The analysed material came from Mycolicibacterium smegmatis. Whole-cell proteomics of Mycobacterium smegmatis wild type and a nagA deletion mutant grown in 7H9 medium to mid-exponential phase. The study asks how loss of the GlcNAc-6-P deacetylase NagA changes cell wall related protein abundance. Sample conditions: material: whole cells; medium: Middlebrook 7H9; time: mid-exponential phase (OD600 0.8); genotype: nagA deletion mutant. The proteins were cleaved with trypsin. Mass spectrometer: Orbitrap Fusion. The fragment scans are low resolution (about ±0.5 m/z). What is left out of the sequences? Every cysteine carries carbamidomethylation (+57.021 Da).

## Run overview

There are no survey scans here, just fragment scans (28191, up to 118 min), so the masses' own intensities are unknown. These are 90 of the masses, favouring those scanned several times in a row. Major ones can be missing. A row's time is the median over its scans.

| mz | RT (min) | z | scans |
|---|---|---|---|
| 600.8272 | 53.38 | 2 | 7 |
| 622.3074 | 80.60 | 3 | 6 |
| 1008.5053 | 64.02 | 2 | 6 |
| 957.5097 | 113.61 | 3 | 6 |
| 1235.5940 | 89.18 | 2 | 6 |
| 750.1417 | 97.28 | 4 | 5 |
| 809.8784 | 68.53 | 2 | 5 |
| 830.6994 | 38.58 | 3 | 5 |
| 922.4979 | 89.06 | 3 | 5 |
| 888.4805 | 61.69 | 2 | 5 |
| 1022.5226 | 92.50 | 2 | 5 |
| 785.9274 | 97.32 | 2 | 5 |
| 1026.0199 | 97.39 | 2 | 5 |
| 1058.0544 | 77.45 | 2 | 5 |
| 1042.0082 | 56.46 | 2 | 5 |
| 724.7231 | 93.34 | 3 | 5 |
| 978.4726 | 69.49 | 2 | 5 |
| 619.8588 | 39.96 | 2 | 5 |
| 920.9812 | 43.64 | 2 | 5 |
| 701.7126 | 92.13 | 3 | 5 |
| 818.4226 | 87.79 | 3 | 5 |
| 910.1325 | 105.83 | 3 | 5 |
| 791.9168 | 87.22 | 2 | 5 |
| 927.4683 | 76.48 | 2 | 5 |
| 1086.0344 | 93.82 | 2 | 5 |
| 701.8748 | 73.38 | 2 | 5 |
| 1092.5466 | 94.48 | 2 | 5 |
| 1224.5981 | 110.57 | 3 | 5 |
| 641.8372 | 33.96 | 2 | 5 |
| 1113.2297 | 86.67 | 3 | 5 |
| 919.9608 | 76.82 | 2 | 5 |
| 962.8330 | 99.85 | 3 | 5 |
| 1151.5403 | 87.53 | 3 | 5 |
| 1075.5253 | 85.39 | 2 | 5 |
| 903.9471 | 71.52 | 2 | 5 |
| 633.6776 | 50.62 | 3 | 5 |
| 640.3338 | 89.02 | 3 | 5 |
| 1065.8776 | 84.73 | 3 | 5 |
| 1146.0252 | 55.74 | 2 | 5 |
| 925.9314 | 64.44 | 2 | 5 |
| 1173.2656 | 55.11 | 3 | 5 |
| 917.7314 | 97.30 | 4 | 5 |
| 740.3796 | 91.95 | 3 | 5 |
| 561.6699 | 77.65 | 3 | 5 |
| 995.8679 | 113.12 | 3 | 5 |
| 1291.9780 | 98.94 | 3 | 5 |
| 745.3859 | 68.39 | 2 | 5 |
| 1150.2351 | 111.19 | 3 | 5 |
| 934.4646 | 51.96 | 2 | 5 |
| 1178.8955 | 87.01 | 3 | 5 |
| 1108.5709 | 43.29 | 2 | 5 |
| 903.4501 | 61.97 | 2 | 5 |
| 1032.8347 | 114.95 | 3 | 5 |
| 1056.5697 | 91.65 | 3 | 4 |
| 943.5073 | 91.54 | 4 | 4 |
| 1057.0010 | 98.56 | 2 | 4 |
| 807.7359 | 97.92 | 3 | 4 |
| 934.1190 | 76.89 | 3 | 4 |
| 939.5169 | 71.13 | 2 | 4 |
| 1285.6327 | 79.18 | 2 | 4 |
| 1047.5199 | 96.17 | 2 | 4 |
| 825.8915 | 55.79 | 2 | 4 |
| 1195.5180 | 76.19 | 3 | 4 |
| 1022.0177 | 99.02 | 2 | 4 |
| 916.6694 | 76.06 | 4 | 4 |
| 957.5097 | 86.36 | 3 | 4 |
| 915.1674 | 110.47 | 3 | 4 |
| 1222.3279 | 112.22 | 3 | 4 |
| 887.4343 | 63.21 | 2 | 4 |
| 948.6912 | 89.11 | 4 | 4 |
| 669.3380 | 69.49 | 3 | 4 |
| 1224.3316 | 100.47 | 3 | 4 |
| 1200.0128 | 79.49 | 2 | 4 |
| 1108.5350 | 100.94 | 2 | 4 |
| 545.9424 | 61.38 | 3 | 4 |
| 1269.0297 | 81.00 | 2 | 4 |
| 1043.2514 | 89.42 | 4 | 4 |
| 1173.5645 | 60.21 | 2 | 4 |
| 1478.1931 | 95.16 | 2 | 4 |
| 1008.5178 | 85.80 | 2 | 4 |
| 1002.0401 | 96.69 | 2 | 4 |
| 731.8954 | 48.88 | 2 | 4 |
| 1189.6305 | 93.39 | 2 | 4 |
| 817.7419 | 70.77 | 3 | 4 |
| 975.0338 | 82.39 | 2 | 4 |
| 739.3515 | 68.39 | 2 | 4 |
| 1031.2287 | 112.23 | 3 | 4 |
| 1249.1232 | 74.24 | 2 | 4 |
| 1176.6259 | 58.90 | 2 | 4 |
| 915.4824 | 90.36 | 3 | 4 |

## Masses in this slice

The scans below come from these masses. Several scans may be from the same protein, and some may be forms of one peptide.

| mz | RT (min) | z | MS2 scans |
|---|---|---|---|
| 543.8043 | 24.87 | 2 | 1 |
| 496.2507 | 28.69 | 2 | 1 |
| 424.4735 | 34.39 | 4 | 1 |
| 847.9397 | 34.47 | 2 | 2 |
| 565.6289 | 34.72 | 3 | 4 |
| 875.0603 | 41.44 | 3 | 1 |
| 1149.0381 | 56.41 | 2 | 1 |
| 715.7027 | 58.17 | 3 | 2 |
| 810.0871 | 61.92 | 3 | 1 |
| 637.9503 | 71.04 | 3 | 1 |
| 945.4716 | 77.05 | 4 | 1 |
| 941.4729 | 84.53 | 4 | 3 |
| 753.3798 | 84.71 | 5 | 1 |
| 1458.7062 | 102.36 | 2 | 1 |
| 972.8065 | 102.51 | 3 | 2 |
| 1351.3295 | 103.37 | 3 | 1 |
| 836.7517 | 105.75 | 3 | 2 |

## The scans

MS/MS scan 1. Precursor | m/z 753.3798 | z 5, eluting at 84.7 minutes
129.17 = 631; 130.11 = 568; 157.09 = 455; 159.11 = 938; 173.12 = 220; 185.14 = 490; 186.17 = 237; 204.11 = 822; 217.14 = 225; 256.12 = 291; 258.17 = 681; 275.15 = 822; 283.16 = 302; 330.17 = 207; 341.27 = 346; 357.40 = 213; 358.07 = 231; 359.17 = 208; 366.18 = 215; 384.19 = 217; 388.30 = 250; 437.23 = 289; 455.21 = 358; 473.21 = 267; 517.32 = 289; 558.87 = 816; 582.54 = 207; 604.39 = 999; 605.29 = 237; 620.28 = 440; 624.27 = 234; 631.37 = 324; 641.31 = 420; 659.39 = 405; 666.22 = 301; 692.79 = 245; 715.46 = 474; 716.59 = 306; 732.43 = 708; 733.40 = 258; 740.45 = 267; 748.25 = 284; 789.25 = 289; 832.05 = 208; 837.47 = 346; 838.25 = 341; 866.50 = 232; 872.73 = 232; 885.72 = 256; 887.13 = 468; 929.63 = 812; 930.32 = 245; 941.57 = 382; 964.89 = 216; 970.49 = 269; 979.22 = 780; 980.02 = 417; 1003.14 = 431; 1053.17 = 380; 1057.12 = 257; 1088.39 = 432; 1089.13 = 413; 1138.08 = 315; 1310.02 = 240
Proposed peptides: {"AGATTAWVPSPTAATLHAMHYHQVDVFAVQSELAGK": "probable"}
Ion assignments: 204.11 is y2 | 275.15 is y3 | 388.30 is y4 | 517.32 is y5 | 604.39 is y6 | 732.43 is y7 | 941.57 is y26(3+) | 970.49 is y27(3+) | 473.21 is b6 | 659.39 is b7 | 330.17 is b7(2+) | 872.73 is b25(3+) | 283.16 is b4-H2O | 384.19 is b5-H2O | 641.31 is b7-H2O | 740.45 is b8-H2O | 837.47 is b9-H2O | 129.17 is b2 or y1-H2O | 159.11 is immonium W | 605.29 is y6 iso1 | 733.40 is y7 iso1

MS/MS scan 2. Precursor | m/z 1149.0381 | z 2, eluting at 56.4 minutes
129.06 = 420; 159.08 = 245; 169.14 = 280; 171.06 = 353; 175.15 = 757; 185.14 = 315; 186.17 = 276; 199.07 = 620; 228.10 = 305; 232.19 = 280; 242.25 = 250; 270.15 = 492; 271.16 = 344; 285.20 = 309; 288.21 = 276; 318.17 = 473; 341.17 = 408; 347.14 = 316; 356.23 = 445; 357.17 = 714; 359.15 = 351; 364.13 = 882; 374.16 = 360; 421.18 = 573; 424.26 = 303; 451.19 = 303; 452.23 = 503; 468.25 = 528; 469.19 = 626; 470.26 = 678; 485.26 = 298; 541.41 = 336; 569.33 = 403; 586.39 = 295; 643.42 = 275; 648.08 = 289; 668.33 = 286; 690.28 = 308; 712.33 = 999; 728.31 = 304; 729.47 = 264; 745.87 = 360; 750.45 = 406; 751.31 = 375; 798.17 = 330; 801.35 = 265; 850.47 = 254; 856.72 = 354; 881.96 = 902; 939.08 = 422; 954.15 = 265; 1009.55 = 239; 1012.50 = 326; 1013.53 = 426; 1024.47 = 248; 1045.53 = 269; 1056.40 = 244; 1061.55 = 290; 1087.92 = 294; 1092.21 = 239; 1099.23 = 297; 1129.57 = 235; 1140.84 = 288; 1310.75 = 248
Proposed peptides: {"QSGTIVVEVCSQCHPFYTGK": "probable"}
Ion assignments: 468.25 is y4 | 712.33 is y6 | 1009.55 is y8 | 856.72 is y14(2+) | 374.16 is b4 | 586.39 is b6 | 129.06 is y1-H2O | 288.21 is y3-NH3 | 199.07 is b2-NH3 | 356.23 is b4-H2O | 357.17 is b4-NH3 | 469.19 is b5-H2O | 470.26 is b5-NH3 | 569.33 is b6-NH3 | 668.33 is b7-NH3 | 1056.40 is b10-NH3 | 1045.53 is a10 | 1140.84 is precursor-NH3(2+)

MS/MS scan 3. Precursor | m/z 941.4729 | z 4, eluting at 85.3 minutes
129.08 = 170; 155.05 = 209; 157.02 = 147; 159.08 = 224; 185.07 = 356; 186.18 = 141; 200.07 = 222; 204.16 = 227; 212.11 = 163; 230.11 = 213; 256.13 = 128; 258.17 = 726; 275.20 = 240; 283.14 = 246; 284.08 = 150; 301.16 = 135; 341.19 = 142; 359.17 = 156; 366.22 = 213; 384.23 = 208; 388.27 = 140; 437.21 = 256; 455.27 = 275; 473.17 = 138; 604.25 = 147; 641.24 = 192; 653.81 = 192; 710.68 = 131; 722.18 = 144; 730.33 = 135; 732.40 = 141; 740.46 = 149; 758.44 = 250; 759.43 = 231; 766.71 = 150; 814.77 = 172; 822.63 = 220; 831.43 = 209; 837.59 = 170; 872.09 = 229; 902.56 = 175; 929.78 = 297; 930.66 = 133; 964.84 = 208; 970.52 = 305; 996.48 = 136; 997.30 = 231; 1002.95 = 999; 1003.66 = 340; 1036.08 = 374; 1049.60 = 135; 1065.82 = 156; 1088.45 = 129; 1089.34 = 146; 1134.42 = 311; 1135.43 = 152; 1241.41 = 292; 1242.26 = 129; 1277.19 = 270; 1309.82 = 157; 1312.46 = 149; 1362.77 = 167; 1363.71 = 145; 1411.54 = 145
The same neutral mass as scan 1, in a different charge state. Shared peaks include scan 1's b6, y2, y3, y4, y6, y7 and y27(3+).
Proposed peptides: {"AGATTAWVPSPTAATLHAMHYHQVDVFAVQSELAGK": "secure"}
Ion assignments: 204.16 is y2 | 275.20 is y3 | 388.27 is y4 | 604.25 is y6 | 732.40 is y7 | 831.43 is y8 | 902.56 is y9 | 1049.60 is y10 | 1362.77 is y13 | 1065.82 is y19(2+) | 1134.42 is y20(2+) | 1241.41 is y22(2+) | 1312.46 is y24(2+) | 1411.54 is y26(2+) | 970.52 is y27(3+) | 1002.95 is y28(3+) | 129.08 is b2 | 200.07 is b3 | 301.16 is b4 | 473.17 is b6 | 758.44 is b8 | 258.17 is y3-NH3 | 283.14 is b4-H2O | 384.23 is b5-H2O | 455.27 is b6-H2O | 641.24 is b7-H2O | 159.08 is immonium W | 1363.71 is y13 iso1

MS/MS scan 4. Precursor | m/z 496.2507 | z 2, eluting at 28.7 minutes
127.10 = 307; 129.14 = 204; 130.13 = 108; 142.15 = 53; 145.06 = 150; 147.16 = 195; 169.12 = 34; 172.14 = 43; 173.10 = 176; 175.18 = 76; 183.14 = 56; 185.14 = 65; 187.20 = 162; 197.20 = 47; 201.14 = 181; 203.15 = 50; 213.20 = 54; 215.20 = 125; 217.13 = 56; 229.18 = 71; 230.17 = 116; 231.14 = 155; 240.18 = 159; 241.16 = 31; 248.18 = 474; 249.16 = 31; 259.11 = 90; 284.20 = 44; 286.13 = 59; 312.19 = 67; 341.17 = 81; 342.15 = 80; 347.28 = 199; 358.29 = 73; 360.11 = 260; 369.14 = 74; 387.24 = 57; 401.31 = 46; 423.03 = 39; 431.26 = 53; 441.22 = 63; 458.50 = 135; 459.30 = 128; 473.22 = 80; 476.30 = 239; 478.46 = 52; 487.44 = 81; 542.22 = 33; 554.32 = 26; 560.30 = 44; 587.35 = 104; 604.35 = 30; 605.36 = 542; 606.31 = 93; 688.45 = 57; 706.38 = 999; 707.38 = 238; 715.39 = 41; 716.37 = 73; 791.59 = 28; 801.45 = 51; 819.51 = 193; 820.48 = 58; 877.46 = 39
Proposed peptides: {"GDLTEEVTK": "secure"}
Ion assignments: 147.16 is y1 | 248.18 is y2 | 347.28 is y3 | 476.30 is y4 | 605.36 is y5 | 706.38 is y6 | 819.51 is y7 | 173.10 is b2 | 286.13 is b3 | 387.24 is b4 | 129.14 is y1-H2O | 230.17 is y2-H2O | 231.14 is y2-NH3 | 587.35 is y5-H2O | 688.45 is y6-H2O | 801.45 is y7-H2O | 369.14 is b4-H2O | 145.06 is a2 | 716.37 is a7 | 487.44 is precursor-H2O(2+) | 606.31 is y5 iso1 | 707.38 is y6 iso1 | 820.48 is y7 iso1

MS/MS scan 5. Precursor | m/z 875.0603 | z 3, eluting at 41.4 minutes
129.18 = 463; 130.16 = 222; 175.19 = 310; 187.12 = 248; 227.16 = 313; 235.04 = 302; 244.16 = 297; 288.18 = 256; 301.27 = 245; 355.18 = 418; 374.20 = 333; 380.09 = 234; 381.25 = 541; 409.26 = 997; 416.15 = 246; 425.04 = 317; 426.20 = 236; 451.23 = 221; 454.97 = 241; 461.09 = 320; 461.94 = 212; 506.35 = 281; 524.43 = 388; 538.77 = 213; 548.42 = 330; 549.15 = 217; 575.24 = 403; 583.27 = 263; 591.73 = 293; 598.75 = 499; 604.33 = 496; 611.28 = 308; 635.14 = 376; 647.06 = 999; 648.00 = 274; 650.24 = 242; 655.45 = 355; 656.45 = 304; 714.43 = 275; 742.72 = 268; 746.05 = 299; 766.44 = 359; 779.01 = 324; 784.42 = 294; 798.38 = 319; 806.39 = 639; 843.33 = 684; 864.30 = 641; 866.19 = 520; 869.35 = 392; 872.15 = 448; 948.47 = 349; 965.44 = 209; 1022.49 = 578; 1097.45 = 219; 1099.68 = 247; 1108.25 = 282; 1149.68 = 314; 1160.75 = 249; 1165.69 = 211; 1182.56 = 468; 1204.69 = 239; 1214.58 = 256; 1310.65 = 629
Proposed peptides: {"TGIHPEYVDTTVQCGCGHSFTTR": "secure"}
Ion assignments: 175.19 is y1 | 524.43 is y4 | 611.28 is y5 | 965.44 is y8 | 1022.49 is y9 | 1182.56 is y10 | 591.73 is y10(2+) | 1310.65 is y11 | 806.39 is y14(2+) | 864.30 is y15(2+) | 1108.25 is y19(2+) | 409.26 is b4 | 506.35 is b5 | 798.38 is b7 | 1214.58 is b11 | 1165.69 is b21-H2O(2+) | 244.16 is a3 | 869.35 is precursor-H2O(3+)

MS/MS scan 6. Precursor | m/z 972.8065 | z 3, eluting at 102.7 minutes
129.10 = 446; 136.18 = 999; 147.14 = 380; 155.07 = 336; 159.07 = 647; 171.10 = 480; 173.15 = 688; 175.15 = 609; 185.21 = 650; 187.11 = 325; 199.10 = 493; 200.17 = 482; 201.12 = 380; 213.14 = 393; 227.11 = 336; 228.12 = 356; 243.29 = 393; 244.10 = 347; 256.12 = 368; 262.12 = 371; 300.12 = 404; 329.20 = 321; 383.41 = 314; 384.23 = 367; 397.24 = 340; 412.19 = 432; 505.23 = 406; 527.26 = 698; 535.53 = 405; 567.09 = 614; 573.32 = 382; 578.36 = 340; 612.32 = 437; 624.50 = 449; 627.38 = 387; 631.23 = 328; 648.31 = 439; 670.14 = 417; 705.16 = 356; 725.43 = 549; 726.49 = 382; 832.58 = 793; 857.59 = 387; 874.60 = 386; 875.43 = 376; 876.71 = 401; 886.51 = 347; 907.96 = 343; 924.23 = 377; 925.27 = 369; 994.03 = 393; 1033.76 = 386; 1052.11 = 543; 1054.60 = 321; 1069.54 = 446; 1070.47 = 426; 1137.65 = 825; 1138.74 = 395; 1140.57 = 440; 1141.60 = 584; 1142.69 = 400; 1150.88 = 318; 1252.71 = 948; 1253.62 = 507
Proposed peptides: {"VLHDFITNEALPGTGVDPDSFWSGVDK": "secure"}
Ion assignments: 147.14 is y1 | 262.12 is y2 | 505.23 is y5 | 1137.65 is y10 | 705.16 is y13(2+) | 832.58 is y16(2+) | 213.14 is b2 | 612.32 is b5 | 725.43 is b6 | 1069.54 is b9 | 1140.57 is b10 | 129.10 is y1-H2O | 185.21 is a2 | 159.07 is immonium W | 1138.74 is y10 iso1

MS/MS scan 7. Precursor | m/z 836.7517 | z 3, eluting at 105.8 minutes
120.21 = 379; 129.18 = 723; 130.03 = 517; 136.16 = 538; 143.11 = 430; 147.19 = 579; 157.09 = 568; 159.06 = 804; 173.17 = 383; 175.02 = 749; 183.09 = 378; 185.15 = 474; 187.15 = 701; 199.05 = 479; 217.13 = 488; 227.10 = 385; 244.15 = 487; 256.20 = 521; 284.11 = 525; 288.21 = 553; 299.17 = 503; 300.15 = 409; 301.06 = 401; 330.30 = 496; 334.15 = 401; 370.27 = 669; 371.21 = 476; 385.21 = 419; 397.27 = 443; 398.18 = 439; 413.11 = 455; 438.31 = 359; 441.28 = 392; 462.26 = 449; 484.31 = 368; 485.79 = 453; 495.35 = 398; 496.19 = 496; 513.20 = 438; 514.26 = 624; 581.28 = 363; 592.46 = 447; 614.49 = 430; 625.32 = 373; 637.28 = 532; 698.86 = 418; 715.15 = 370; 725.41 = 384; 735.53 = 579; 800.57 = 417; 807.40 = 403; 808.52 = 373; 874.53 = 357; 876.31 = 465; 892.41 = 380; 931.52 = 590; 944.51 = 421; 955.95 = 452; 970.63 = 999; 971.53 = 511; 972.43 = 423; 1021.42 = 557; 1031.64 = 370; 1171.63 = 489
Proposed peptides: {"SQPWILAYEDANVDVGLAAGFSGK": "probable"}
Ion assignments: 147.19 is y1 | 438.31 is y4 | 495.35 is y5 | 637.28 is y7 | 807.40 is y9 | 1021.42 is y11 | 892.41 is y18(2+) | 725.41 is b6 | 120.21 is immonium F | 136.16 is immonium Y | 159.06 is immonium W

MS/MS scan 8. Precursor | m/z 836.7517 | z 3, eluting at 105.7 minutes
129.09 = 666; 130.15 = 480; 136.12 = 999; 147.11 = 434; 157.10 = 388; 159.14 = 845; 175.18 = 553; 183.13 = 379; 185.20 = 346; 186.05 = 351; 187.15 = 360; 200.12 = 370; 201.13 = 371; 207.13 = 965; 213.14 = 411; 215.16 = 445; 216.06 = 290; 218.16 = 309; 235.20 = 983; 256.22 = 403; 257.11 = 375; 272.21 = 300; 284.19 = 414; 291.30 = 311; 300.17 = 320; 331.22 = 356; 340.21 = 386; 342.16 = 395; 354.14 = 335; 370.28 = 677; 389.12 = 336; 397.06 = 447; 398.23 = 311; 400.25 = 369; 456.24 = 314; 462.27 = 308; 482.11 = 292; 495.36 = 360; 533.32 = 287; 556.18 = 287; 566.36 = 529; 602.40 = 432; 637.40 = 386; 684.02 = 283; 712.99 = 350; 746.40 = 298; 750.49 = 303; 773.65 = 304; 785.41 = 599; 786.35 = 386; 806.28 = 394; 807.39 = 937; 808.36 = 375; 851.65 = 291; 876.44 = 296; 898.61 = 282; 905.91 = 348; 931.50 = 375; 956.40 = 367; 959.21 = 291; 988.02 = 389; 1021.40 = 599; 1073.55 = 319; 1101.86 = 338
The same precursor as scan 7 and at about the same time. Recurring here: that scan's y1, y5, y7, y9 and y11.
Proposed peptides: {"SQPWILAYEDANVDVGLAAGFSGK": "probable"}
Ion assignments: 147.11 is y1 | 291.30 is y3 | 495.36 is y5 | 566.36 is y6 | 637.40 is y7 | 750.49 is y8 | 807.39 is y9 | 1021.40 is y11 | 959.21 is b8 | 851.65 is b15(2+) | 129.09 is y1-H2O | 482.11 is b4-NH3 | 136.12 is immonium Y | 159.14 is immonium W | 808.36 is y9 iso1

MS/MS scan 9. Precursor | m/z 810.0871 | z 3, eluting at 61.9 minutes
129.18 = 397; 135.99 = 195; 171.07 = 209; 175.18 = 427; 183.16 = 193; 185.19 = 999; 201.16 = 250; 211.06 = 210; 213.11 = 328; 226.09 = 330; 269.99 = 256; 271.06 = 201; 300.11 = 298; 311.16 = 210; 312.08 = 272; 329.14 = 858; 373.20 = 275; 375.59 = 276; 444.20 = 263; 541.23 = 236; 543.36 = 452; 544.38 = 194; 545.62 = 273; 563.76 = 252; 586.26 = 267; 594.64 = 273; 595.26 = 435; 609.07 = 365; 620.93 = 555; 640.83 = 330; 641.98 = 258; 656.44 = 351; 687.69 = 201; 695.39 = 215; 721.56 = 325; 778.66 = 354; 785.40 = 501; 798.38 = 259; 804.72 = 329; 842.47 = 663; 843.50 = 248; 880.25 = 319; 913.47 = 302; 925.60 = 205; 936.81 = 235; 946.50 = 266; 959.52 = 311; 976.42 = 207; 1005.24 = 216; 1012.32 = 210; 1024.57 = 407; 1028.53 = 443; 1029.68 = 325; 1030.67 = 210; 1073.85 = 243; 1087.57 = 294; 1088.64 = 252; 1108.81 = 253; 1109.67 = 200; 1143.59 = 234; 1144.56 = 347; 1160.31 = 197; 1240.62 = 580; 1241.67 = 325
Proposed peptides: {"VLNDDRVFKTPDGEGELTLPGR": "secure"}
Ion assignments: 175.18 is y1 | 329.14 is y3 | 543.36 is y5 | 656.44 is y6 | 785.40 is y7 | 842.47 is y8 | 1028.53 is y10 | 1143.59 is y11 | 1240.62 is y12 | 620.93 is y12(2+) | 936.81 is y17(2+) | 1108.81 is y20(2+) | 213.11 is b2 | 959.52 is b8 | 1087.57 is b9 | 311.16 is y3-H2O | 312.08 is y3-NH3 | 695.39 is b6-H2O | 185.19 is a2 | 843.50 is y8 iso1 | 1029.68 is y10 iso1 | 1088.64 is b9 iso1 | 1241.67 is y12 iso1

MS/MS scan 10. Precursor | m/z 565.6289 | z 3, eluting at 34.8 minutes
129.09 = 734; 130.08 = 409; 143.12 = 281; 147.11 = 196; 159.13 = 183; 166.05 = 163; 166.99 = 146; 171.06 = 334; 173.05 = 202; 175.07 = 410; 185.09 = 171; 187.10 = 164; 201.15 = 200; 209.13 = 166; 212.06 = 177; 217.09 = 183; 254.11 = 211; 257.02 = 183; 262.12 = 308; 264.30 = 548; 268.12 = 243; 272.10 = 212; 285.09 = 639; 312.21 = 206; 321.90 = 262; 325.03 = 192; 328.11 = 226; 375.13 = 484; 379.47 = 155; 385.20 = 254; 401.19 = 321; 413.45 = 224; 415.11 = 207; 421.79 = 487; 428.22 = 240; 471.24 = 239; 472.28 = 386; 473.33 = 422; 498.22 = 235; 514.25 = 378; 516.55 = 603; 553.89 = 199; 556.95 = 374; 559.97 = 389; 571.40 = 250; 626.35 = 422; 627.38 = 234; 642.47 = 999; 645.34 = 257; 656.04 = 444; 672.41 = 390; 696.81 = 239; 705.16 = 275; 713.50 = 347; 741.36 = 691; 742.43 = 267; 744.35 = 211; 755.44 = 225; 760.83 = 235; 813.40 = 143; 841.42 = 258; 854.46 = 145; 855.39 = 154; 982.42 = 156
Proposed peptides: {"RDELQAQIDKWHR": "secure"}
Ion assignments: 175.07 is y1 | 312.21 is y2 | 498.22 is y3 | 626.35 is y4 | 741.36 is y5 | 854.46 is y6 | 428.22 is y6(2+) | 982.42 is y7 | 272.10 is b2 | 401.19 is b3 | 201.15 is b3(2+) | 514.25 is b4 | 642.47 is b5 | 321.90 is b5(2+) | 713.50 is b6 | 841.42 is b7 | 254.11 is b2-H2O | 129.09 is a1 | 760.83 is b12(2+) or y12-H2O(2+) | 559.97 is precursor-H2O(3+) | 159.13 is immonium W | 742.43 is y5 iso1

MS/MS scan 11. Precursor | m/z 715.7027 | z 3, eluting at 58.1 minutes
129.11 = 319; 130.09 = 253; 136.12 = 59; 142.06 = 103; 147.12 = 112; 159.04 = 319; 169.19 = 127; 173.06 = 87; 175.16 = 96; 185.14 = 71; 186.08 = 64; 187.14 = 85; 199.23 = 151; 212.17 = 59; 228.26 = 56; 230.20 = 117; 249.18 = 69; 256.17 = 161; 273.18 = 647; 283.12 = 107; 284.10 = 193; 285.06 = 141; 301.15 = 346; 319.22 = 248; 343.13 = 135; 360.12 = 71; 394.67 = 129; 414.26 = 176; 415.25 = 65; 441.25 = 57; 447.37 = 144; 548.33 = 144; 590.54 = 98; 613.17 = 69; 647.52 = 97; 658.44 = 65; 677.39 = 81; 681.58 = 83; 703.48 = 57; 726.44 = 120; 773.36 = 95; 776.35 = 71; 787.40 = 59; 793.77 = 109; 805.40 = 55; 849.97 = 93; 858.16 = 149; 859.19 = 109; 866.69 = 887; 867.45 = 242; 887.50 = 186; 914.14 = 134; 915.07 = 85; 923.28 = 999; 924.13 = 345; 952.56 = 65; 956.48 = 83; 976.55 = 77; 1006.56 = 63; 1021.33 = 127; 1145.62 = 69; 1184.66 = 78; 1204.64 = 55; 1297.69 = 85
Proposed peptides: {"NWLGLNRGDLTEEVTKGDK": "secure"}
Ion assignments: 147.12 is y1 | 319.22 is y3 | 447.37 is y4 | 548.33 is y5 | 647.52 is y6 | 776.35 is y7 | 1006.56 is y9 | 866.69 is y16(2+) | 923.28 is y17(2+) | 301.15 is b2 | 414.26 is b3 | 849.97 is b15(2+) | 129.11 is y1-H2O | 887.50 is y8-H2O | 283.12 is b2-H2O | 284.10 is b2-NH3 | 273.18 is a2 | 914.14 is b16(2+) or y17-H2O(2+) | 159.04 is immonium W | 415.25 is b3 iso1

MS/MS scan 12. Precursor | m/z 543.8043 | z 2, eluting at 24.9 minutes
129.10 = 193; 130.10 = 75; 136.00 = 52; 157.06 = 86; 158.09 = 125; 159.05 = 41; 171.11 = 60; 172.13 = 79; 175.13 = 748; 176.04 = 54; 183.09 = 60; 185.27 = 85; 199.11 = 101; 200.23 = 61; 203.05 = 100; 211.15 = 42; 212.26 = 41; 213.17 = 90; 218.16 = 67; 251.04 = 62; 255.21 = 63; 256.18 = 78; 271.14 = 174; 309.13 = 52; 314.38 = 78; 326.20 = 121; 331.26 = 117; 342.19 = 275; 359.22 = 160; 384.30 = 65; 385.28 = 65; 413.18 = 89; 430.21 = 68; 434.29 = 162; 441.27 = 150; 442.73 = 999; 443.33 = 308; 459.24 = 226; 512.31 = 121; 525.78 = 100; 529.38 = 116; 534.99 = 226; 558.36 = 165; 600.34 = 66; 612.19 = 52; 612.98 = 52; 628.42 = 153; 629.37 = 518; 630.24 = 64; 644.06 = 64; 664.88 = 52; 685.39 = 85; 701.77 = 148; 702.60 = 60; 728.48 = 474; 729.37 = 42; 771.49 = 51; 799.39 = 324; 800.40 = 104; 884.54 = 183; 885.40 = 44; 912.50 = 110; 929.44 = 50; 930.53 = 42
Proposed peptides: {"SDRVAVGNLR": "secure"}
Ion assignments: 459.24 is y4 | 558.36 is y5 | 629.37 is y6 | 728.48 is y7 | 884.54 is y8 | 442.73 is y8(2+) | 203.05 is b2 | 359.22 is b3 | 529.38 is b5 | 628.42 is b6 | 685.39 is b7 | 799.39 is b8 | 912.50 is b9 | 157.06 is y1-H2O | 158.09 is y1-NH3 | 271.14 is y2-NH3 | 384.30 is y3-H2O | 342.19 is b3-NH3 | 512.31 is b5-NH3 | 331.26 is a3 | 430.21 is a4 | 600.34 is a6 | 771.49 is a8 | 175.13 is y1 or a2 | 441.27 is y4-H2O or b4-NH3 | 534.99 is precursor-H2O(2+) | 630.24 is y6 iso1 | 729.37 is y7 iso1 | 800.40 is b8 iso1 | 885.40 is y8 iso1

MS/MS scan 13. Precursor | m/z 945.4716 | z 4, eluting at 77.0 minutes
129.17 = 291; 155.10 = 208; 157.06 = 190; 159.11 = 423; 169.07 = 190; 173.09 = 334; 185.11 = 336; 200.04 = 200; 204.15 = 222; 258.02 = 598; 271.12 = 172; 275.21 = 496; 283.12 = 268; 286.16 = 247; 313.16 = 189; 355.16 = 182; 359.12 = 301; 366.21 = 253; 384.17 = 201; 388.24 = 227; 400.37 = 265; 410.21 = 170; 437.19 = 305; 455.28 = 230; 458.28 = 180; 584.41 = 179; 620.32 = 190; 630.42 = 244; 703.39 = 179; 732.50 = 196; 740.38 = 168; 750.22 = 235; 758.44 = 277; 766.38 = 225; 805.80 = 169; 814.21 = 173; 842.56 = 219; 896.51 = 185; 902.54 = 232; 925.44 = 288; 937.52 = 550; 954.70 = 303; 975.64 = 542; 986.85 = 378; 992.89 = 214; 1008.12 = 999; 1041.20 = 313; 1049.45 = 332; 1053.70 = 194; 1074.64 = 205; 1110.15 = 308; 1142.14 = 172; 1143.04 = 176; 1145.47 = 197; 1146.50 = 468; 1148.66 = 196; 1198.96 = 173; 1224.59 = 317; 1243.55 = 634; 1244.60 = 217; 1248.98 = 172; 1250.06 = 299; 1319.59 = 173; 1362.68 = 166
Against scan 1, this peptide measures about 15.99 Da heavier. The peaks in common include that scan's y2, y3, y4 and y7. Moved by the same mass, divided by the ion's charge: scan 1's y27(3+) to 975.64.
Proposed peptides: {"AGATTAWVPSPTAATLHAM[Oxidation]HYHQVDVFAVQSELAGK": "secure"}
Ion assignments: 204.15 is y2 | 275.21 is y3 | 388.24 is y4 | 732.50 is y7 | 902.54 is y9 | 1049.45 is y10 | 1148.66 is y11 | 1362.68 is y13 | 1142.14 is y20(2+) | 1198.96 is y21(2+) | 975.64 is y27(3+) | 1008.12 is y28(3+) | 1041.20 is y29(3+) | 200.04 is b3 | 758.44 is b8 | 1145.47 is b22(2+) | 283.12 is b4-H2O | 384.17 is b5-H2O | 455.28 is b6-H2O | 740.38 is b8-H2O | 129.17 is b2 or y1-H2O | 159.11 is immonium W

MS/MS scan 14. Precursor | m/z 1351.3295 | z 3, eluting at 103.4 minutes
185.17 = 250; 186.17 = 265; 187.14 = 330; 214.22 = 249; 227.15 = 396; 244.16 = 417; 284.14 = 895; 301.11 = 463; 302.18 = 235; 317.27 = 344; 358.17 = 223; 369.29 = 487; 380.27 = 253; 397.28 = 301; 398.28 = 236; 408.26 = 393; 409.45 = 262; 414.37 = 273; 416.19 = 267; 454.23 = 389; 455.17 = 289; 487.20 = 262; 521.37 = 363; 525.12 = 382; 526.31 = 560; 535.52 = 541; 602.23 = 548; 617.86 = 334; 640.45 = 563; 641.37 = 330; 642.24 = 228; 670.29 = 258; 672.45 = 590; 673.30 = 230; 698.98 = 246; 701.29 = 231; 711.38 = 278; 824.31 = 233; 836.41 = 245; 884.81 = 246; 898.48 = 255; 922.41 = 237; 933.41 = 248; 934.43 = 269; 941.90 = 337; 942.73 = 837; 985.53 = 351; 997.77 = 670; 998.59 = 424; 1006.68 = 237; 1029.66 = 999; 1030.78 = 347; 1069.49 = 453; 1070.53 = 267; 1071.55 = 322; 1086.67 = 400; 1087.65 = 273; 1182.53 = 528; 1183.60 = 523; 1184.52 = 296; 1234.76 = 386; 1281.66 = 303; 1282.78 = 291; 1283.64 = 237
Proposed peptides: {"NVGHLM[Oxidation]TNDAIVDADGNEIPEGIQDALFTSLIAM[Oxidation]HGLK": "probable"}
Ion assignments: 317.27 is y3 | 454.23 is y4 | 672.45 is y6 | 898.48 is y8 | 985.53 is y9 | 1086.67 is y10 | 824.31 is y23(3+) | 214.22 is b2 | 408.26 is b4 | 521.37 is b5 | 1069.49 is b10 | 535.52 is b10(2+) | 1182.53 is b11 | 1281.66 is b12 | 698.98 is b13(2+) | 941.90 is b18(2+) | 186.17 is a2 | 380.27 is a4 | 673.30 is y6 iso1 | 1070.53 is b10 iso1 | 1087.65 is y10 iso1 | 1282.78 is b12 iso1

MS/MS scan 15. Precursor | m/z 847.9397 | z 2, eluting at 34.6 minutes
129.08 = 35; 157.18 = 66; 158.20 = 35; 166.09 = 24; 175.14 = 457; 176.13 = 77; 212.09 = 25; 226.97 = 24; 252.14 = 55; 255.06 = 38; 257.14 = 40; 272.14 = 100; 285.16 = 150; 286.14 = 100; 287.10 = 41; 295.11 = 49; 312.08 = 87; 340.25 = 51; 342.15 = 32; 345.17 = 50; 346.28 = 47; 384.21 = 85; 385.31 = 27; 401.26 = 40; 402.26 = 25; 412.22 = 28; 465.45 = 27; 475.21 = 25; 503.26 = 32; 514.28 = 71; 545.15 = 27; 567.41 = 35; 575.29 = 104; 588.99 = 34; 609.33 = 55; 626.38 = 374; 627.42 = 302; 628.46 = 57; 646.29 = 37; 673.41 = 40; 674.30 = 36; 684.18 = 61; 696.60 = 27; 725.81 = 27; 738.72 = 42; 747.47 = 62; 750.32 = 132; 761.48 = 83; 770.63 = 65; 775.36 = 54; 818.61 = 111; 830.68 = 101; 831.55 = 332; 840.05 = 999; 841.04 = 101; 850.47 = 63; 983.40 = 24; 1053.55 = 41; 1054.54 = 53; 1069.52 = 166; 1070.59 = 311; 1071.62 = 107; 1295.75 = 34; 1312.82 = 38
Same neutral mass as scan 10, at another charge and at about the same time. The peaks in common include scan 10's b2, b3, b4, y1, y2 and y4.
Proposed peptides: {"RDELQAQIDKWHR": "secure"}
Ion assignments: 175.14 is y1 | 312.08 is y2 | 626.38 is y4 | 1053.55 is y8 | 272.14 is b2 | 401.26 is b3 | 514.28 is b4 | 1069.52 is b9 | 157.18 is y1-H2O | 295.11 is y2-NH3 | 609.33 is y4-NH3 | 255.06 is b2-NH3 | 384.21 is b3-NH3 | 129.08 is a1 | 385.31 is b3-NH3 iso1

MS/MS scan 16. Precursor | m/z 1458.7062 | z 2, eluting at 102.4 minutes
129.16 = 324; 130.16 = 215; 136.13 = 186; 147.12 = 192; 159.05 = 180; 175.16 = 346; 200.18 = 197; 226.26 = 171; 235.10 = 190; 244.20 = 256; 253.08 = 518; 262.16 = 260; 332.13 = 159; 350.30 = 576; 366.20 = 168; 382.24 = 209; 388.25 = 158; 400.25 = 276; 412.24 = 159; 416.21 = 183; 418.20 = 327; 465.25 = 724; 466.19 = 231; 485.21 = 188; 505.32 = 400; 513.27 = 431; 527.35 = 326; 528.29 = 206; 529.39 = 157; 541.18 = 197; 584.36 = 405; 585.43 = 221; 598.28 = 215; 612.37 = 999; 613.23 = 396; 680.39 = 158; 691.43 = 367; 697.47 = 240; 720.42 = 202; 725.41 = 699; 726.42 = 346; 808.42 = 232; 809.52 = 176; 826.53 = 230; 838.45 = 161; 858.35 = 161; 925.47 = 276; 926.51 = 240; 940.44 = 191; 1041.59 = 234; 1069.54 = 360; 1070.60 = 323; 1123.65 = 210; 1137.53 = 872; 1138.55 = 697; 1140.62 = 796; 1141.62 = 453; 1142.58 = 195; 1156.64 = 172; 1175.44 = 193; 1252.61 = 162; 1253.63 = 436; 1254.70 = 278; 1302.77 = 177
Same neutral mass as scan 6, at another charge and at about the same time. Recurring here: that scan's b5, b6, b9, b10, y1, y2, y5 and y10.
Proposed peptides: {"VLHDFITNEALPGTGVDPDSFWSGVDK": "secure"}
Ion assignments: 147.12 is y1 | 262.16 is y2 | 418.20 is y4 | 505.32 is y5 | 691.43 is y6 | 838.45 is y7 | 925.47 is y8 | 1137.53 is y10 | 1252.61 is y11 | 350.30 is b3 | 465.25 is b4 | 612.37 is b5 | 725.41 is b6 | 826.53 is b7 | 940.44 is b8 | 1069.54 is b9 | 1140.62 is b10 | 1253.63 is b11 | 129.16 is y1-H2O | 244.20 is y2-H2O | 400.25 is y4-H2O | 332.13 is b3-H2O | 808.42 is b7-H2O | 1123.65 is b10-NH3 | 584.36 is a5 | 697.47 is a6 | 1041.59 is a9 | 159.05 is immonium W | 466.19 is b4 iso1 | 613.23 is b5 iso1 | 726.42 is b6 iso1 | 1138.55 is y10 iso1 | 1141.62 is b10 iso1 | 1254.70 is b11 iso1

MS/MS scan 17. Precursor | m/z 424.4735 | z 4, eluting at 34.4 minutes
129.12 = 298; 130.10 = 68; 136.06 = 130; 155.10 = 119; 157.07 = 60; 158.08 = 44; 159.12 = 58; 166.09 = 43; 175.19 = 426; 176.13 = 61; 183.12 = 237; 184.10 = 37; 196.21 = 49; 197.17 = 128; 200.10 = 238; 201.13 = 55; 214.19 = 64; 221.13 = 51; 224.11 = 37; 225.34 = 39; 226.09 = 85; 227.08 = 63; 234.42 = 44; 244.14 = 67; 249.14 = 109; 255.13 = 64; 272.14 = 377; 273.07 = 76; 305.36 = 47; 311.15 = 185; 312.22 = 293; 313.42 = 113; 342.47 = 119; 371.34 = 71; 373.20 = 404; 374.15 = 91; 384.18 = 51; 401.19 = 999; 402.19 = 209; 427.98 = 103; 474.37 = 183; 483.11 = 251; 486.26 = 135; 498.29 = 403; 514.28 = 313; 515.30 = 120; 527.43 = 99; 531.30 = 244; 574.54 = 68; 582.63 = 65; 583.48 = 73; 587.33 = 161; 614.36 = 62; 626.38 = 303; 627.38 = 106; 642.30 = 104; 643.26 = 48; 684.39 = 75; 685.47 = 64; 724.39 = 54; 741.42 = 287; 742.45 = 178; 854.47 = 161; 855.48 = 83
The same neutral mass as scan 10, at another charge and at about the same time. Shared peaks include scan 10's b5, y1, y2, y3, y4, y5, y6 and y6(2+).
Proposed peptides: {"RDELQAQIDKWHR": "secure"}
Ion assignments: 175.19 is y1 | 312.22 is y2 | 498.29 is y3 | 626.38 is y4 | 741.42 is y5 | 371.34 is y5(2+) | 854.47 is y6 | 427.98 is y6(2+) | 527.43 is y8(2+) | 272.14 is b2 | 401.19 is b3 | 514.28 is b4 | 642.30 is b5 | 724.39 is y5-NH3 | 255.13 is b2-NH3 | 384.18 is b3-NH3 | 129.12 is a1 | 244.14 is a2 | 373.20 is a3 | 486.26 is a4 | 614.36 is a5 | 159.12 is immonium W | 402.19 is b3 iso1 | 515.30 is b4 iso1 | 627.38 is y4 iso1 | 643.26 is b5 iso1 | 742.45 is y5 iso1 | 855.48 is y6 iso1

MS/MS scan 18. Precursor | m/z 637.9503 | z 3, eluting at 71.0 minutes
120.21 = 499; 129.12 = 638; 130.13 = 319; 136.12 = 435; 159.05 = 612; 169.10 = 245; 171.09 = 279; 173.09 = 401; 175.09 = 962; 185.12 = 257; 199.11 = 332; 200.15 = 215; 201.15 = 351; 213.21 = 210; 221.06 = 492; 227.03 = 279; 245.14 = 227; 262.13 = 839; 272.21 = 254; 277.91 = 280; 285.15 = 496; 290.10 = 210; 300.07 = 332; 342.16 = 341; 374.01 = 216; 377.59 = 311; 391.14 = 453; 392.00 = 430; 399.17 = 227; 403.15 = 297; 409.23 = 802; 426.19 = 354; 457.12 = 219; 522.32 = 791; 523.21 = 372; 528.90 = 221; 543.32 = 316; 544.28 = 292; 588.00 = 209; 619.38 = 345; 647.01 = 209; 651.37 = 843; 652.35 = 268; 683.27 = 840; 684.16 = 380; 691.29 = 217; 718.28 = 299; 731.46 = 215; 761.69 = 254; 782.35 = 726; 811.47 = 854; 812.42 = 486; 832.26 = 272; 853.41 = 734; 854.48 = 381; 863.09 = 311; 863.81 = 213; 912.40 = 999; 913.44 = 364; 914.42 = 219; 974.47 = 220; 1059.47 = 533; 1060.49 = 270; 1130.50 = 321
Proposed peptides: {"M[Oxidation]HGPDEVAFTCELFSR": "secure"}
Ion assignments: 175.09 is y1 | 262.13 is y2 | 409.23 is y3 | 522.32 is y4 | 651.37 is y5 | 811.47 is y6 | 912.40 is y7 | 1059.47 is y8 | 1130.50 is y9 | 285.15 is b2 | 342.16 is b3 | 277.91 is b5(2+) | 683.27 is b6 | 782.35 is b7 | 853.41 is b8 | 245.14 is y2-NH3 | 120.21 is immonium F | 523.21 is y4 iso1 | 652.35 is y5 iso1 | 684.16 is b6 iso1 | 812.42 is y6 iso1 | 854.48 is b8 iso1 | 913.44 is y7 iso1 | 1060.49 is y8 iso1

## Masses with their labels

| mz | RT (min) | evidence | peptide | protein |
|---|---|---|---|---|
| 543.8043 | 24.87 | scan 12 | SDRVAVGNLR | glcB |
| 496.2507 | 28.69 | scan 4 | GDLTEEVTK | glcB |
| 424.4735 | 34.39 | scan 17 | RDELQAQIDKWHR | glcB |
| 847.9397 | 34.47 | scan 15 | RDELQAQIDKWHR | glcB |
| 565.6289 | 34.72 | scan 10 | RDELQAQIDKWHR | glcB |
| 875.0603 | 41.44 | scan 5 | TGIHPEYVDTTVQCGCGHSFTTR | rpmE |
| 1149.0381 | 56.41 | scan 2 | QSGTIVVEVCSQCHPFYTGK | rpmE |
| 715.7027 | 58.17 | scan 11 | NWLGLNRGDLTEEVTKGDK | glcB |
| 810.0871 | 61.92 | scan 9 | VLNDDRVFKTPDGEGELTLPGR | glcB |
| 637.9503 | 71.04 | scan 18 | M[Oxidation]HGPDEVAFTCELFSR | glcB |
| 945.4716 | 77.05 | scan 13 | AGATTAWVPSPTAATLHAM[Oxidation]HYHQVDVFAVQSELAGK | glcB |
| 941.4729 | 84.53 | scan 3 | AGATTAWVPSPTAATLHAMHYHQVDVFAVQSELAGK | glcB |
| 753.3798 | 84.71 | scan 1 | AGATTAWVPSPTAATLHAMHYHQVDVFAVQSELAGK | glcB |
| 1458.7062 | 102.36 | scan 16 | VLHDFITNEALPGTGVDPDSFWSGVDK | glcB |
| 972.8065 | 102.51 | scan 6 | VLHDFITNEALPGTGVDPDSFWSGVDK | glcB |
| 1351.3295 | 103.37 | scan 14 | NVGHLM[Oxidation]TNDAIVDADGNEIPEGIQDALFTSLIAM[Oxidation]HGLK | glcB |
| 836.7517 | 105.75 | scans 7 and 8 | SQPWILAYEDANVDVGLAAGFSGK | glcB |

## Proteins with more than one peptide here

- Scans 1, 3, 4, 6, 7, 8, 9, 10, 11, 12, 13, 14, 15, 16, 17 and 18: 10 peptides of Malate synthase G (glcB, I7FMS9). These scans cover residues 2-11, 15-41, 57-69, 292-310, 315-336, 343-380, 403-418, 488-511 and 538-573 of its 732 residues.
- Scans 2 and 5: 2 peptides of Large ribosomal subunit protein bL31 (rpmE, A0R215). These scans cover residues 3-25 and 29-48 of its 75 residues.